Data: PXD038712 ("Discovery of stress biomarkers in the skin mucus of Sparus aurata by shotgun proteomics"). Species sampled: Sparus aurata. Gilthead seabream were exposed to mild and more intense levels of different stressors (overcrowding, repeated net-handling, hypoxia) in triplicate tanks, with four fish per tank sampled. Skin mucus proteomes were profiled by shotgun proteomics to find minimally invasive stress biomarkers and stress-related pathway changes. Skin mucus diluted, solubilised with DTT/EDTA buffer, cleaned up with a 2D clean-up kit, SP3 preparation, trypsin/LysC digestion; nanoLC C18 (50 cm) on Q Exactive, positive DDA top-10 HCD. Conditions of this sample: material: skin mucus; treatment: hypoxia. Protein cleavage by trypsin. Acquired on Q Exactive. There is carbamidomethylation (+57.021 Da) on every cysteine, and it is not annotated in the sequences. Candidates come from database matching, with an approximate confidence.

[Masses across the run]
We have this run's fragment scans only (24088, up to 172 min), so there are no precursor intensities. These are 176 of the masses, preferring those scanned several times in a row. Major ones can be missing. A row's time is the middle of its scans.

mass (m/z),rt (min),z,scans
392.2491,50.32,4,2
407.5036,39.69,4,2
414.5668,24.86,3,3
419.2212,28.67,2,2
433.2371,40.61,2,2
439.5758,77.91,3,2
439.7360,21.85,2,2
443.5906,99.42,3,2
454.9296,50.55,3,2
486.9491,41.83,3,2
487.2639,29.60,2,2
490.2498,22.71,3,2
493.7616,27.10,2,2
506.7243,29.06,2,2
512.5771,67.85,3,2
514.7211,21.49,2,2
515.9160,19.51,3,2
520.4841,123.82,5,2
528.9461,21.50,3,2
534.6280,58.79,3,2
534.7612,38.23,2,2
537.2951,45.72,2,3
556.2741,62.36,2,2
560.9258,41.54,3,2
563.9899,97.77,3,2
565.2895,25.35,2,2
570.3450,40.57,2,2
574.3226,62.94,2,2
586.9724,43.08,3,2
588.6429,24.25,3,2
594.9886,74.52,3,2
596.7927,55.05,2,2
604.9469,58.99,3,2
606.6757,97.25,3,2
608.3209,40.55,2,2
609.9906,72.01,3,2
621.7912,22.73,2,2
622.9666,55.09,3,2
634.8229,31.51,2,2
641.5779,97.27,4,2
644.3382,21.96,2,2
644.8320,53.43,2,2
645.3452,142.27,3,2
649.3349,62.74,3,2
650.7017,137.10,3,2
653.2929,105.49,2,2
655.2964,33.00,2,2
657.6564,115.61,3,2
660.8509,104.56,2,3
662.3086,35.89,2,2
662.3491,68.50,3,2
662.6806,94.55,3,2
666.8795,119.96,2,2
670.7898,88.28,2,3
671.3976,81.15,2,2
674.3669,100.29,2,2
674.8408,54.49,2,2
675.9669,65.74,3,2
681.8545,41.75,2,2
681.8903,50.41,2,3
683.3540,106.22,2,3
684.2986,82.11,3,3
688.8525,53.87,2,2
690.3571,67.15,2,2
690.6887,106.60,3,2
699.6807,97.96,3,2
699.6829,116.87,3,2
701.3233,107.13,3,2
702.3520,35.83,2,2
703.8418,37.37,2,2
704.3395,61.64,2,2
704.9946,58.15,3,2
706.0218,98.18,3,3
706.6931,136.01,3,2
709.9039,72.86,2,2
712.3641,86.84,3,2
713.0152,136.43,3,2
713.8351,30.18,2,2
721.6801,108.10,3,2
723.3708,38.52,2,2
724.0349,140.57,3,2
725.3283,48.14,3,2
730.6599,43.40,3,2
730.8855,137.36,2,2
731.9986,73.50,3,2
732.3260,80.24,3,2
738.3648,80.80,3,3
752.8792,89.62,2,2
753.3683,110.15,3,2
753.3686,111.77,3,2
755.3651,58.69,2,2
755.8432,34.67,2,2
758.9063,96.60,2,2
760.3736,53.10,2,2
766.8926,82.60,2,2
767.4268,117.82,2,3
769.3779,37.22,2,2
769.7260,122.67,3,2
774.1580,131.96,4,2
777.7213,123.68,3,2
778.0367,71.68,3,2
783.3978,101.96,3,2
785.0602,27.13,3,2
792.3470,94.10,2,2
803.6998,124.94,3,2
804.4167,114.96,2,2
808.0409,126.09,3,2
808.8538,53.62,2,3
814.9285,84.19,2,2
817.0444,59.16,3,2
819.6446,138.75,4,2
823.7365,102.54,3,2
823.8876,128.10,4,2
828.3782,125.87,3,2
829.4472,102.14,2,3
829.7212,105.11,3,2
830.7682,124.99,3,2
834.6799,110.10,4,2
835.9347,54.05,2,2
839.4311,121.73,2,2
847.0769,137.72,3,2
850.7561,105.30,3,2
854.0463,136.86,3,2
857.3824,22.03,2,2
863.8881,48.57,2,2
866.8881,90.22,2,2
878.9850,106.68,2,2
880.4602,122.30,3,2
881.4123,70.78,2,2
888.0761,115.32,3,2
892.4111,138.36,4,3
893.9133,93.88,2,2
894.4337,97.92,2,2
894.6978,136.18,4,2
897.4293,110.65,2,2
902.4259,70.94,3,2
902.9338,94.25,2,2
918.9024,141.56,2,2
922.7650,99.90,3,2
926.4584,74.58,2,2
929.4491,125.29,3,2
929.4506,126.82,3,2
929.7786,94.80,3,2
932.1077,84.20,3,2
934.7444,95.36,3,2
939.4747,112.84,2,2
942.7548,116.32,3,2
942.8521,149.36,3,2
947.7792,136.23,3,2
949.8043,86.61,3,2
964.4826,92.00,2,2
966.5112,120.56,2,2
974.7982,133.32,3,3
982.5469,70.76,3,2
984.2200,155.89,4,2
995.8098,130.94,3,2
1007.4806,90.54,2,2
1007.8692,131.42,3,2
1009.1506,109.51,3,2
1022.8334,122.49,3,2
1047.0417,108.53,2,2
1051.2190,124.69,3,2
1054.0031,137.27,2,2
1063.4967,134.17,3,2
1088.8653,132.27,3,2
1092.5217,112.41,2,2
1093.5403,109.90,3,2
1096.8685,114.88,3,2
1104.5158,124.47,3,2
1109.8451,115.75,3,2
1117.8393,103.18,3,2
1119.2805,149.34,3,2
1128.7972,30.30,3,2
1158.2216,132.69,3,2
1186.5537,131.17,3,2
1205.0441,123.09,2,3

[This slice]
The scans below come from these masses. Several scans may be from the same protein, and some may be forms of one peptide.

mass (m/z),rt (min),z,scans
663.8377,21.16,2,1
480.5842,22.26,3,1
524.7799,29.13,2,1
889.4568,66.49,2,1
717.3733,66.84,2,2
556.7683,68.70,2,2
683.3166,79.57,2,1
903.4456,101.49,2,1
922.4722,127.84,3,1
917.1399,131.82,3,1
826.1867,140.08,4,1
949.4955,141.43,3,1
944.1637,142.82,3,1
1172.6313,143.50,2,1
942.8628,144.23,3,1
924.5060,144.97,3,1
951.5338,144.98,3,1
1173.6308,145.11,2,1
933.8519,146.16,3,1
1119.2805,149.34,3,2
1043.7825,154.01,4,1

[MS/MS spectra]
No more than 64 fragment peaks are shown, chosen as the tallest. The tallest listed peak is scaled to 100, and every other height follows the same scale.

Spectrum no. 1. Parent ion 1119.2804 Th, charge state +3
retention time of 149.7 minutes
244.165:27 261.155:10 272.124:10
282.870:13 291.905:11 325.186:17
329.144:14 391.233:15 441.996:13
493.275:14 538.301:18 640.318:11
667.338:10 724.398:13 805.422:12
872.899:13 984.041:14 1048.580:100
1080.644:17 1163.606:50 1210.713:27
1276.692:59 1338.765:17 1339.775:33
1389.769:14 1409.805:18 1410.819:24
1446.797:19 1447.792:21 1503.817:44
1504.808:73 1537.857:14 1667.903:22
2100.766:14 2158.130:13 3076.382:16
Top hit: GLIDGTTGLRLLQAQESVGGILDPNLSVFFPK [0.90]
Annotated peaks:
244.165,y2
325.186,internal PNL
329.144,internal AQE
391.233,y3
538.301,y4
724.398,y6
1048.580,y9
1163.606,y10
1210.713,b12
1276.692,y11
1338.765,b13
1389.769,y12
1409.805,b14
1410.819,b14 isotope
1446.797,y13
1447.792,y13 isotope
1503.817,y14
1504.808,y14 isotope
1537.857,b15

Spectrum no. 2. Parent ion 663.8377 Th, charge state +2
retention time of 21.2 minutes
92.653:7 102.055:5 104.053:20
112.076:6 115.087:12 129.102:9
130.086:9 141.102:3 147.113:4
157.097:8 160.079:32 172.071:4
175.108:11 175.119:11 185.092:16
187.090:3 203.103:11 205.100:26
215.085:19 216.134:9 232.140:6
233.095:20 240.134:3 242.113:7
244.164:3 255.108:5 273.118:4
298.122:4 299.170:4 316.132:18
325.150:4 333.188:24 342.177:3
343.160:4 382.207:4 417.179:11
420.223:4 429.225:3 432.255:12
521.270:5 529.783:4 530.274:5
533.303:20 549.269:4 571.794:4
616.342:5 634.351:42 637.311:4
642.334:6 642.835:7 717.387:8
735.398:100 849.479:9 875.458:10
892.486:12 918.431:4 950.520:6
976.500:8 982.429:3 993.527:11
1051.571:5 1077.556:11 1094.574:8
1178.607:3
Top hit: MTTTR[+0.9840]TTTVTGR [0.90]
Annotated peaks:
104.053,imm. M
175.108,internal TT-CO
175.119,y1
185.092,internal TT-H2O
203.103,internal TT
205.100,a2
215.085,b2-H2O
232.140,y2
233.095,b2
316.132,b3-H2O
333.188,y3
417.179,b4-H2O
432.255,y4
533.303,y5
616.342,y6-H2O
634.351,y6
717.387,y7-H2O
735.398,y7
875.458,y8-NH3
892.486,y8
976.500,y9-NH3
993.527,y9
1077.556,y10-NH3
1094.574,y10
1178.607,y11-NH3

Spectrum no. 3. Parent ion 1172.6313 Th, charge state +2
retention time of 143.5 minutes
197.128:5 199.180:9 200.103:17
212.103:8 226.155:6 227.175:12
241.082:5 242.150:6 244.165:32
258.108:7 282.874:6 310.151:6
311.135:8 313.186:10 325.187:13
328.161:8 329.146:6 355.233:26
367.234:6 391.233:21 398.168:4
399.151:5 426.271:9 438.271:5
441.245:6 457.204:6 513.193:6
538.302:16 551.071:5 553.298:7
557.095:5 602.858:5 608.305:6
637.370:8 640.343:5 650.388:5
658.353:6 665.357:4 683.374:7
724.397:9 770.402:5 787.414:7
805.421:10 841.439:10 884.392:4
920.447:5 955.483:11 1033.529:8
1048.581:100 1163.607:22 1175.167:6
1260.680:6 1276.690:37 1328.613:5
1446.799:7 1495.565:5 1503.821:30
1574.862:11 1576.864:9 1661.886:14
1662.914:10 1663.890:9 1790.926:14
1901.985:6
Top hit: LLQAQESAGGILDPNLSVFFPK [0.99]
Annotated peaks:
199.180,a2
200.103,internal QA
212.103,internal PN
226.155,y2-H2O
227.175,b2
242.150,internal LQ
244.165,y2
258.108,internal QE
311.135,internal AQE-H2O
313.186,internal LQA
325.187,internal PNL
328.161,internal QAQ
329.146,internal AQE
355.233,b3
391.233,y3
426.271,b4
441.245,internal LQAQ
457.204,internal QAQE
538.302,y4
637.370,y5
658.353,internal PNLSVF
665.357,b6-H2O
683.374,b6
724.397,y6
770.402,b7
841.439,b8
955.483,b10
1048.581,y9
1163.607,y10
1276.690,y11
1446.799,y13
1503.821,y14
1574.862,y15
1661.886,y16
1790.926,y17

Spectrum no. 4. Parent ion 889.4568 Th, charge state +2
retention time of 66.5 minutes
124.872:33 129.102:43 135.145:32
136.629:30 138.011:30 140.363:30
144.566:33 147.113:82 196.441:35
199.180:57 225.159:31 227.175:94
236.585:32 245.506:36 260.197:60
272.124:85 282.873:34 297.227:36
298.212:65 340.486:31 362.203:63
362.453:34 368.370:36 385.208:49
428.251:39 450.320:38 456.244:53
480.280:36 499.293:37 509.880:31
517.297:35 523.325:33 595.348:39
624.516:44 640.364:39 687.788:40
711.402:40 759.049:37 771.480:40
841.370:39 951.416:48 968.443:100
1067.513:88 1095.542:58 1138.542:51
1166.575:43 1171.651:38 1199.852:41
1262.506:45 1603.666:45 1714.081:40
Top hit: LLAAEAAAVGYNDR[+0.9840]SAGK [0.90]
Annotated peaks:
129.102,y1-H2O
147.113,y1
199.180,a2
227.175,b2
272.124,internal AAE
298.212,b3
362.203,y4
385.208,internal LAAE
480.280,b5-H2O
640.364,b7
711.402,b8
951.416,y9-NH3
968.443,y9
1067.513,y10
1138.542,y11

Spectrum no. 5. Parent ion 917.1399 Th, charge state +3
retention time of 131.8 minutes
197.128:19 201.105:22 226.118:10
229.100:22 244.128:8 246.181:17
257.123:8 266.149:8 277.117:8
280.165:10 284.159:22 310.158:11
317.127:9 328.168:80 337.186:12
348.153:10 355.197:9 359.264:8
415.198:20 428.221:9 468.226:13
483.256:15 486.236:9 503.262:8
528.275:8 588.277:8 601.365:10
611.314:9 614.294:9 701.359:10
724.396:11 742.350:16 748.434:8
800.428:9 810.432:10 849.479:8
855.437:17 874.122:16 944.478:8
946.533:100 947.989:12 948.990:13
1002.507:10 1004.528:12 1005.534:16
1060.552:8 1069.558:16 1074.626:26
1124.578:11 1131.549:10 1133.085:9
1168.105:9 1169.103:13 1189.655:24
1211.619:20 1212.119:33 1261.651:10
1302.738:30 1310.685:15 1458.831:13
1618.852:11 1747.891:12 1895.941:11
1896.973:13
Top hit: MPVSAQQLFECGVLDKPTFNQLVK [0.98]
Annotated peaks:
197.128,internal PV
201.105,a2
229.100,b2
244.128,internal DK
246.181,y2
257.123,internal QQ
266.149,internal PVS-H2O
277.117,internal FE
284.159,internal PVS
310.158,b3-H2O
317.127,internal CGV
328.168,b3
355.197,internal PVSA
359.264,y3
415.198,b4
468.226,b5-H2O
483.256,internal PVSAQ
486.236,b5
503.262,internal FNQL
588.277,internal PTFNQ
601.365,y5
611.314,internal PVSAQQ
614.294,b6
701.359,internal PTFNQL
742.350,b7
748.434,y6
849.479,y7
855.437,b8
946.533,y8
947.989,y16 2+
1002.507,b9
1004.528,y17 2+
1074.626,y9
1131.549,b10
1168.105,y20 2+
1189.655,y10
1211.619,y21 2+
1212.119,y21 2+ isotope
1302.738,y11
1458.831,y13
1618.852,y14
1747.891,y15

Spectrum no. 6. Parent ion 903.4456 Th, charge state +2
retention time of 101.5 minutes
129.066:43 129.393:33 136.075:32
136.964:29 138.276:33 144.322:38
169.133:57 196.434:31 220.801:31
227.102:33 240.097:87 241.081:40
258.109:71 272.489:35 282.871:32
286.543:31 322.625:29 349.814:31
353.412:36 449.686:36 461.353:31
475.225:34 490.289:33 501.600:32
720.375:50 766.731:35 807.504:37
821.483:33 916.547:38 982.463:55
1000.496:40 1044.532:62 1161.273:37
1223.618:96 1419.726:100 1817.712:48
Top hit: EQEPVGAIFDTETLEK [0.90]
Annotated peaks:
240.097,b2-H2O
241.081,b2-NH3
258.109,b2
490.289,y4
720.375,y6
982.463,y8
1223.618,y11
1419.726,y13

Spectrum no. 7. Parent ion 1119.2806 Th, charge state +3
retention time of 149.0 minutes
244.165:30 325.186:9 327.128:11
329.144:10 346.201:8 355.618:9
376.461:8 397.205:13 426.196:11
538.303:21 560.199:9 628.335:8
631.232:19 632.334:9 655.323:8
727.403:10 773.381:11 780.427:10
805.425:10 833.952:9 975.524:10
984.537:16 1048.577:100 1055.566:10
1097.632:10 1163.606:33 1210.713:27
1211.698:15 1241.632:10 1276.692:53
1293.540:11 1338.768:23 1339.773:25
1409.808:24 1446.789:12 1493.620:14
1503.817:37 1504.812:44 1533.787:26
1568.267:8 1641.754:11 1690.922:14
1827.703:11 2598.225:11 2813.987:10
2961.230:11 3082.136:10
The same precursor as scan 1. The peaks in common include scan 1's b14, y2, y4, y9, y10, y11, y13 and y14.
Top hit: GLIDGTTGLRLLQAQESVGGILDPNLSVFFPK [0.90]
Annotated peaks:
244.165,y2
325.186,internal PNL
327.128,internal DPN
329.144,internal AQE
538.303,y4
833.952,b16 2+
975.524,b20-NH3 2+
984.537,b10
1048.577,y9
1097.632,b11
1163.606,y10
1210.713,b12
1276.692,y11
1338.768,b13
1339.773,b13 isotope
1409.808,b14
1446.789,y13
1503.817,y14
1504.812,y14 isotope

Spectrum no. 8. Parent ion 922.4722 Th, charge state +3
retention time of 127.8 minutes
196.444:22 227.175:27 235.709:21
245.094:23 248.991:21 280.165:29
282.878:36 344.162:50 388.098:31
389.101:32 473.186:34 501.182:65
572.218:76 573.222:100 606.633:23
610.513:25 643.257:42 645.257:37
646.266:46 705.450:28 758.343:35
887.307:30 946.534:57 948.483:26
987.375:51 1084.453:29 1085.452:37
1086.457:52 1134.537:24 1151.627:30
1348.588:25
Relative to scan 5, the neutral mass is about 16.00 Da heavier. Shared peaks include that scan's y8. Moved by the same mass: scan 5's b2 to 245.094, b3 to 344.162, b7 to 758.343.
Top hit: M[+15.9949]PVSAQQLFECGVLDKPTFNQLVK [0.60]
Annotated peaks:
245.094,b2
280.165,b3-CH4SO
344.162,b3
758.343,b7
946.534,y8

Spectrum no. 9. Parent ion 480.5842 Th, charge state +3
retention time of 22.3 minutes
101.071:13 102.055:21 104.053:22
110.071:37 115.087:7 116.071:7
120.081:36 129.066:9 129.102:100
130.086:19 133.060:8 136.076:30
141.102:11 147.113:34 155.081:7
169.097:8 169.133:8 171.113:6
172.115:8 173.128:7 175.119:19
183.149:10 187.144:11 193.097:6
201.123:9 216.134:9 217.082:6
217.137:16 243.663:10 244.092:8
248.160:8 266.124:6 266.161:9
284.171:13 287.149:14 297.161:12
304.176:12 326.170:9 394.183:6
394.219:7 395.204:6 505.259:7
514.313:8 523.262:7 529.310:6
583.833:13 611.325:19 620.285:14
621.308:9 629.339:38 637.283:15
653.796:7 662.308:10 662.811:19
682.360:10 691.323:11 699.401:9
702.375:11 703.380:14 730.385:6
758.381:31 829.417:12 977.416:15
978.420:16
Top hit: FRPIDEAAQQHK [0.99]
Annotated peaks:
101.071,imm. Q
102.055,imm. E
110.071,imm. H
120.081,imm. F
129.102,y1-H2O
130.086,y1-NH3
147.113,y1
266.161,y2-H2O
284.171,y2
287.149,b2-NH3
304.176,b2
326.170,internal PID
394.219,y3-H2O
395.204,y3-NH3
514.313,b4
523.262,y4-NH3
611.325,y5
629.339,b5
682.360,y6
730.385,a6
758.381,b6
829.417,b7
Probably mixed in: GAHQNIIPASTGAAK (3+), giving b2 129.066, b3 266.124, b4 394.183, b6 621.308, y8 702.375

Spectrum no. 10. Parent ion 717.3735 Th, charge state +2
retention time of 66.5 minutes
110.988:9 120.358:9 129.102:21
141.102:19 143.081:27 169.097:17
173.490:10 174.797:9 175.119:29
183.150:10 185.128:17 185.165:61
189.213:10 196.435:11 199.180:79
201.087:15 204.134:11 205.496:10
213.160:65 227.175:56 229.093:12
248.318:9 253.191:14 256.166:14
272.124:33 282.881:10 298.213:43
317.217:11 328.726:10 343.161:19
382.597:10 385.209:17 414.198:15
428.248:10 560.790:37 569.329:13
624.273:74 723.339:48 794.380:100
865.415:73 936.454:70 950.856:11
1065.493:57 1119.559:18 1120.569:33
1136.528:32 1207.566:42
Compared with scan 4, this peptide measures about 344.17 Da lighter. Shared peaks include scan 4's b2 and b3. Moved by the same mass: that scan's y9 to 624.273 (y5 here), y10 to 723.339 (y6 here), y11 to 794.380 (y7 here).
Top hit: LLAAEAAAVGYNDR [0.99]
Annotated peaks:
143.081,internal AA
175.119,y1
185.128,internal LA
199.180,a2
201.087,internal AE
227.175,b2
256.166,internal LAA
272.124,internal AAE
298.213,b3
343.161,internal AAEA
385.209,internal LAAE
569.329,b6
624.273,y5
723.339,y6
794.380,y7
865.415,y8
936.454,y9
1065.493,y10
1136.528,y11
1207.566,y12

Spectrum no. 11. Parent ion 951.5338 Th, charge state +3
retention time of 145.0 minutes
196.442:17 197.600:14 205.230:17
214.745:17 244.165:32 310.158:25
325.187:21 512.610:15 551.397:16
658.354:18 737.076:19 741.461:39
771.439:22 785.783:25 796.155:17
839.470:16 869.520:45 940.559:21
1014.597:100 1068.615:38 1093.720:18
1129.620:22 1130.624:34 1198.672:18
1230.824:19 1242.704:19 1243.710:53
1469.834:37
Top hit: TSGLRLLQAQESVGGILDPNLSVFLPK [0.90]
Annotated peaks:
244.165,y2
325.187,internal PNL
658.354,internal PNLSVF
741.461,b7
869.520,b8
940.559,b9
1014.597,y9
1068.615,b10
1129.620,y10
1242.704,y11
1469.834,y14

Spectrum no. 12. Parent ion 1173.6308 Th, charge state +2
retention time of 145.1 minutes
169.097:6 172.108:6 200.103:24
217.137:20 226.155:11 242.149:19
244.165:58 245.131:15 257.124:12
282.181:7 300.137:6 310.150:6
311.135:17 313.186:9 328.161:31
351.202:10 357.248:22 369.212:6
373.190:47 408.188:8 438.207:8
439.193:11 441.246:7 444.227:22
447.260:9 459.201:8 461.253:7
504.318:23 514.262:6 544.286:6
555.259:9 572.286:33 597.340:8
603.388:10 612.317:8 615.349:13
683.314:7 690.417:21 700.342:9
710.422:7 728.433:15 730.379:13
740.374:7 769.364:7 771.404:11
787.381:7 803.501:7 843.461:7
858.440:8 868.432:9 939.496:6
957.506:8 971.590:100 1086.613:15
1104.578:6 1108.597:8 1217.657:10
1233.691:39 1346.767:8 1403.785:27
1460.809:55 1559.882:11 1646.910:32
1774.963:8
Top hit: MLQAQQSVGGIFDPALSVFLPK [0.99]
Annotated peaks:
169.097,internal PA
172.108,internal QA-CO
200.103,internal QA
217.137,a2
226.155,y2-H2O
242.149,internal LQ
244.165,y2
245.131,b2
257.124,internal QQ
282.181,internal PAL
313.186,internal LQA
328.161,internal QAQ
357.248,y3
369.212,internal PALS
373.190,b3
441.246,internal LQAQ
444.227,b4
447.260,internal LSVF
504.318,y4
544.286,a5
555.259,b5-NH3
572.286,b5
603.388,y5
615.349,internal PALSVF
683.314,b6-NH3
690.417,y6
700.342,b6
769.364,b7-H2O
787.381,b7
803.501,y7
868.432,b8-H2O
971.590,y9
1086.613,y10
1233.691,y11
1346.767,y12
1403.785,y13
1460.809,y14
1559.882,y15
1646.910,y16
1774.963,y17

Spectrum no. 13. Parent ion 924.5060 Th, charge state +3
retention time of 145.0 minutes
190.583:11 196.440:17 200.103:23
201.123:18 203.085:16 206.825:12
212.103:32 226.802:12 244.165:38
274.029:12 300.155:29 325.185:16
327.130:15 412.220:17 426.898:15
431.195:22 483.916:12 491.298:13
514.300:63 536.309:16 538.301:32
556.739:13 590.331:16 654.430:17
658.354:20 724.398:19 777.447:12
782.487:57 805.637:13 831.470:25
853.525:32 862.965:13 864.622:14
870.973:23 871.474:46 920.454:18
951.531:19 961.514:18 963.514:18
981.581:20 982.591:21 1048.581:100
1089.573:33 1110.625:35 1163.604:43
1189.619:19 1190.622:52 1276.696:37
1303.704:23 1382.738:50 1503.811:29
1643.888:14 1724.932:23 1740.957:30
Compared with scan 3, the neutral mass is about 427.25 Da heavier. Shared peaks include scan 3's y2, y4, y6, y9, y10, y11 and y14. Shifted by that mass: scan 3's b2 to 654.430 (b6 here), b3 to 782.487 (b7 here), b4 to 853.525 (b8 here), b6 to 1110.625 (b10 here), b10 to 1382.738 (b14 here).
Top hit: TGLRLLQAQESAGGILDPNLSVFFPK [0.99]
Annotated peaks:
200.103,internal QA
201.123,internal LS
212.103,internal PN
244.165,y2
325.185,internal PNL
327.130,internal DPN
412.220,internal PNLS
491.298,b9 2+
538.301,y4
590.331,b11-H2O 2+
654.430,b6
658.354,internal PNLSVF
724.398,y6
782.487,b7
853.525,b8
951.531,y8
981.581,b9
982.591,b9 isotope
1048.581,y9
1110.625,b10
1163.604,y10
1276.696,y11
1382.738,b14
1503.811,y14
1643.888,y16-H2O

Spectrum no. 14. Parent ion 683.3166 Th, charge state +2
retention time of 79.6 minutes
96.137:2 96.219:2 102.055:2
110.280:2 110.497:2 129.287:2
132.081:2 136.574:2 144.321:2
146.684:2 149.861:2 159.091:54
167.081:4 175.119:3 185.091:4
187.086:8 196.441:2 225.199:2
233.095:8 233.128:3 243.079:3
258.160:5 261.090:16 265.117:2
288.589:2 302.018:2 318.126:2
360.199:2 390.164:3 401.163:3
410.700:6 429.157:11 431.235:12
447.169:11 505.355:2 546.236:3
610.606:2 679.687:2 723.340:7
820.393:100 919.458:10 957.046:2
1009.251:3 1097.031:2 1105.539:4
Top hit: EMWVPYEAGQR [0.99]
Annotated peaks:
102.055,a1
159.091,imm. W
175.119,y1
233.095,a2
243.079,b2-H2O
261.090,b2
318.126,internal MW
360.199,y3
390.164,internal PYE
410.700,y7 2+
429.157,b3-H2O
431.235,y4
447.169,b3
546.236,b4
723.340,y6
820.393,y7
919.458,y8
1105.539,y9

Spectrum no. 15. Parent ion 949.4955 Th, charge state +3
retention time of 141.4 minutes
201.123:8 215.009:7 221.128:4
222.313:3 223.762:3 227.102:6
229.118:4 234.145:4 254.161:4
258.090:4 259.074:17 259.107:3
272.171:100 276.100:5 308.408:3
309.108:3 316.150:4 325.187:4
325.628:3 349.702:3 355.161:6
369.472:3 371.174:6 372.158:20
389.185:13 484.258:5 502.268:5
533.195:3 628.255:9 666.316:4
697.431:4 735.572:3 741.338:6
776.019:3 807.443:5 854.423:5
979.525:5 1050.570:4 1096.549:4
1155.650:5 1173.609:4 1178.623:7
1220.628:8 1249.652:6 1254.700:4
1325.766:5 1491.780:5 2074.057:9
Top hit: QM[+15.9949]LLPEQSADLLLEAQAATGHIIDPR [0.90]
Annotated peaks:
201.123,internal DL-CO
227.102,internal PE
229.118,internal DL
254.161,y2-H2O
258.090,b2-H2O
259.074,b2-NH3
272.171,y2
276.100,b2
325.187,b3-CH4SO
355.161,internal PEQ
371.174,b3-H2O
372.158,b3-NH3
389.185,b3
484.258,b4-H2O
502.268,b4
628.255,internal PEQSAD
807.443,y7
979.525,y9
1050.570,y10
1178.623,y11
1220.628,y23-H2O 2+
1249.652,y12
1491.780,y14

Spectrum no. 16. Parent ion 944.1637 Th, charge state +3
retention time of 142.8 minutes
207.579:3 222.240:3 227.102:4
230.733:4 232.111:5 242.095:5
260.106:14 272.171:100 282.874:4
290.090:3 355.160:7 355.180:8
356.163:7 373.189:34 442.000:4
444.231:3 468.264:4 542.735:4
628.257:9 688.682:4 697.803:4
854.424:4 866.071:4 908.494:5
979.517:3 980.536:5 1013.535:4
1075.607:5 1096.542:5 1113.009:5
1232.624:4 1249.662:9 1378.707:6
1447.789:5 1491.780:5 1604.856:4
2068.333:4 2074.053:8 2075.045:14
Compared with scan 15, this peptide measures about 16.00 Da lighter. Shared peaks include scan 15's y2, y12 and y14. Moved by the same mass: that scan's b2 to 260.106, b3 to 373.189.
Top hit: QMLLPEQSADLLLEAQAATGHIIDPR [0.90]
Annotated peaks:
227.102,internal PE
232.111,a2
242.095,b2-H2O
260.106,b2
272.171,y2
355.160,internal PEQ
355.180,b3-H2O
356.163,b3-NH3
373.189,b3
468.264,b4-H2O
628.257,internal PEQSAD
908.494,y8
1232.624,y12-NH3
1249.662,y12
1378.707,y13
1491.780,y14
1604.856,y15

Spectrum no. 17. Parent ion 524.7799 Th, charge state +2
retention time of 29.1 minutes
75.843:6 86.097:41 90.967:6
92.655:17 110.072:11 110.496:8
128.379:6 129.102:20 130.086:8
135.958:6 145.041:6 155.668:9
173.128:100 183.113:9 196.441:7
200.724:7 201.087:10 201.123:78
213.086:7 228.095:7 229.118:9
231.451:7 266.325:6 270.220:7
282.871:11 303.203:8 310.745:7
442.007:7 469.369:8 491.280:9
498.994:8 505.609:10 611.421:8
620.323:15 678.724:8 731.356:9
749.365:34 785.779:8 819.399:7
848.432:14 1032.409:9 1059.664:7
Top hit: SLVEESTGVK [0.99]
Annotated peaks:
86.097,imm. L/I
129.102,y1-H2O
130.086,y1-NH3
173.128,a2
183.113,b2-H2O
201.123,b2
229.118,internal VE
303.203,y3
491.280,y5
620.323,y6
731.356,y7-H2O
749.365,y7
848.432,y8

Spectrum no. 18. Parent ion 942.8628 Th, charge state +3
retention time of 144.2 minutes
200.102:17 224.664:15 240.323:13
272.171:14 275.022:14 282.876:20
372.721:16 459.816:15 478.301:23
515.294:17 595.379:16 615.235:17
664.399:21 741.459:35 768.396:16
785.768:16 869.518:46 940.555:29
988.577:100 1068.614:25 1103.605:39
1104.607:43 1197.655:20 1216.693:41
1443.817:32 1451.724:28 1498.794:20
Top hit: TSGLRLLQAQESVGGILDPNLSVFLAK [0.90]
Annotated peaks:
200.102,internal QA
478.301,y4
515.294,b5
664.399,y6
741.459,b7
869.518,b8
940.555,b9
988.577,y9
1068.614,b10
1103.605,y10
1104.607,y10 isotope
1197.655,b11
1216.693,y11
1443.817,y14

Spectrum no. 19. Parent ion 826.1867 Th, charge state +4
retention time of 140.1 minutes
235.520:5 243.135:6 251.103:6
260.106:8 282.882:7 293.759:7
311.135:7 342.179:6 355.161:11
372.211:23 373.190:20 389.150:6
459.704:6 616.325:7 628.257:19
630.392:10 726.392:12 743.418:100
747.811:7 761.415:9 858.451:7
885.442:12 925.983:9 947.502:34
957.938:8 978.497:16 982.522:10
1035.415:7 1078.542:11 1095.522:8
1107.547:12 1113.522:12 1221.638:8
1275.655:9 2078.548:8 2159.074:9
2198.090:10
Compared with scan 16, the neutral mass is about 471.25 Da heavier. Recurring here: that scan's b2 and b3. Shifted by that mass: that scan's y2 to 743.418 (y6 here).
Top hit: QMLLPEQSADLLLEAQAATGHIIDPRTNQK [0.60]
Annotated peaks:
243.135,internal LE
260.106,b2
342.179,internal AQAA
355.161,internal PEQ
372.211,y6 2+
373.190,b3
628.257,internal PEQSAD
726.392,y6-NH3
743.418,y6
761.415,y14 2+
858.451,y7
1095.522,b10-H2O
1113.522,b10

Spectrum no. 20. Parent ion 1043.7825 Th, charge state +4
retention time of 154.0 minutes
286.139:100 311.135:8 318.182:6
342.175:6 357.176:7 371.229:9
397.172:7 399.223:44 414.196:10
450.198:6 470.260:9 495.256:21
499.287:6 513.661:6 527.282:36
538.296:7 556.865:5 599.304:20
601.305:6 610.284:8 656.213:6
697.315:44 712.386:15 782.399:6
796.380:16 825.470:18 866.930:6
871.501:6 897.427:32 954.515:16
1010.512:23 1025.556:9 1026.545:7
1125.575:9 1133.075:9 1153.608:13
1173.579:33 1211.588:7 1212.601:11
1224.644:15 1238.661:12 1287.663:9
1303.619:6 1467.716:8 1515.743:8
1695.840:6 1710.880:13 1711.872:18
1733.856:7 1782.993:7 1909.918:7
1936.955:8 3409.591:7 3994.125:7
Top hit: DGLLQPGTTLELLEAQAASGFIVDPVNNLYLTVSDAYNK with a sodium ion in place of a proton (+21.982 Da); the site is not settled [0.40]
Annotated peaks:
286.139,b3
318.182,internal GFI
342.175,internal NNL
357.176,internal PGTT
371.229,a4
399.223,b4
470.260,internal PGTTL
495.256,y4
499.287,a5
527.282,b5
538.296,internal PVNNL
599.304,internal PGTTLE
610.284,y5
697.315,y6
782.399,b8
796.380,y7
897.427,y8
1010.512,y9
1125.575,b11
1173.579,y10
1211.588,y22 2+
1238.661,b12
1467.716,y27 2+
1515.743,y28-NH3 2+
1695.840,y31 2+
1710.880,y15
1711.872,y15 isotope

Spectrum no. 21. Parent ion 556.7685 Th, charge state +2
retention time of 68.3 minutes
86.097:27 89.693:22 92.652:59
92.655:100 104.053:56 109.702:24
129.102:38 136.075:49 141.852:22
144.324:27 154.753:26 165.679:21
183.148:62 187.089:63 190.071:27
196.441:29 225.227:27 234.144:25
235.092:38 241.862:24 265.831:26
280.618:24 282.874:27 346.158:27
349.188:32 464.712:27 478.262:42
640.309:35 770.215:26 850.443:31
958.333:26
Top hit: MMPIYQAMK [0.90]
Annotated peaks:
86.097,imm. L/I
104.053,imm. M
129.102,y1-H2O
136.075,imm. Y
235.092,a2
349.188,y3
640.309,y5
850.443,y7

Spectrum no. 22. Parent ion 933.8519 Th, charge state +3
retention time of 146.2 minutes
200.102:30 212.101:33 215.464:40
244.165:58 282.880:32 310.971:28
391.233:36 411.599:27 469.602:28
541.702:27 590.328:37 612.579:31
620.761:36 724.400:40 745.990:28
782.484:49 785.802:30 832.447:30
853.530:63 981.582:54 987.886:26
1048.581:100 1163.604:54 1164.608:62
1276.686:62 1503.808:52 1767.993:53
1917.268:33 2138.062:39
Against scan 1, the neutral mass is about 556.29 Da lighter. Recurring here: that scan's y2, y3, y6, y9, y10, y11 and y14. Shifted by that mass: that scan's b13 to 782.484 (b7 here), b14 to 853.530 (b8 here), b15 to 981.582 (b9 here).
Top hit: TGLRLLQAQESVGGILDPNLSVFFPK [0.90]
Annotated peaks:
200.102,internal QA
212.101,internal PN
244.165,y2
391.233,y3
590.328,b11-H2O 2+
724.400,y6
782.484,b7
853.530,b8
981.582,b9
1048.581,y9
1163.604,y10
1164.608,y10 isotope
1276.686,y11
1503.808,y14

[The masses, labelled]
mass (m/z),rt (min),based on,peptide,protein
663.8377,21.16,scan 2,MTTTR[+0.9840]TTTVTGR,Desmoplakin b (A0A671W225)
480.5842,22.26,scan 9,FRPIDEAAQQHK,Tripartite motif containing 35-12 (A0A671XGQ8)
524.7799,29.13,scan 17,SLVEESTGVK,Desmoplakin b (A0A671W225)
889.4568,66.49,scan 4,LLAAEAAAVGYNDR[+0.9840]SAGK,Desmoplakin b (A0A671W225)
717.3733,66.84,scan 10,LLAAEAAAVGYNDR,Desmoplakin b (A0A671W225)
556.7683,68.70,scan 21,MMPIYQAMK,Desmoplakin b (A0A671W225)
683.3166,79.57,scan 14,EMWVPYEAGQR,Desmoplakin b (A0A671W225)
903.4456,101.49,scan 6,EQEPVGAIFDTETLEK,Desmoplakin b (A0A671W225)
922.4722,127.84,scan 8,M[+15.9949]PVSAQQLFECGVLDKPTFNQLVK (uncertain),"Desmoplakin b (A0A671W225), if the peptide is right"
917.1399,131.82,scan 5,MPVSAQQLFECGVLDKPTFNQLVK,Desmoplakin b (A0A671W225)
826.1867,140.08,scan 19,QMLLPEQSADLLLEAQAATGHIIDPRTNQK (uncertain),"Desmoplakin b (A0A671W225), if the peptide is right"
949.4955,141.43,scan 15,QM[+15.9949]LLPEQSADLLLEAQAATGHIIDPR,Desmoplakin b (A0A671W225)
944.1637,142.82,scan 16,QMLLPEQSADLLLEAQAATGHIIDPR,Desmoplakin b (A0A671W225)
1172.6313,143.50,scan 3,LLQAQESAGGILDPNLSVFFPK,Desmoplakin b (A0A671W225)
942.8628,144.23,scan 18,TSGLRLLQAQESVGGILDPNLSVFLAK,Desmoplakin b (A0A671W225)
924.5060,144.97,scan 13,TGLRLLQAQESAGGILDPNLSVFFPK,Desmoplakin b (A0A671W225)
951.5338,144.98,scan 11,TSGLRLLQAQESVGGILDPNLSVFLPK,Desmoplakin b (A0A671W225)
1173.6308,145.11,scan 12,MLQAQQSVGGIFDPALSVFLPK,Desmoplakin b (A0A671W225)
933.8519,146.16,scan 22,TGLRLLQAQESVGGILDPNLSVFFPK,Desmoplakin b (A0A671W225)
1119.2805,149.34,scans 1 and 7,GLIDGTTGLRLLQAQESVGGILDPNLSVFFPK,Desmoplakin b (A0A671W225)
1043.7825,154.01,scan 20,DGLLQPGTTLELLEAQAASGFIVDPVNNLYLTVSDAYNK with a sodium ion in place of a proton (+21.982 Da); the site is not settled (only a guess),"Desmoplakin b (A0A671W225), if the peptide is right"

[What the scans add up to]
- Scans 1, 2, 3, 4, 5, 6, 7, 10, 11, 12, 13, 14, 15, 16, 17, 18, 21 and 22: 16 peptides of Desmoplakin b (LOC115591463, A0A671W225). These scans cover residues 2548-2565, 2581-2607, 2825-2850, 3067-3093, 3311-3336, 3407-3430, 3471-3496, 3548-3579, 3801-3822, 3945-3953, 4374-4385, 4419-4434, 4519-4529 and 4596-4605 of its 4676 residues. Scans 8, 19 and 20 may belong here too.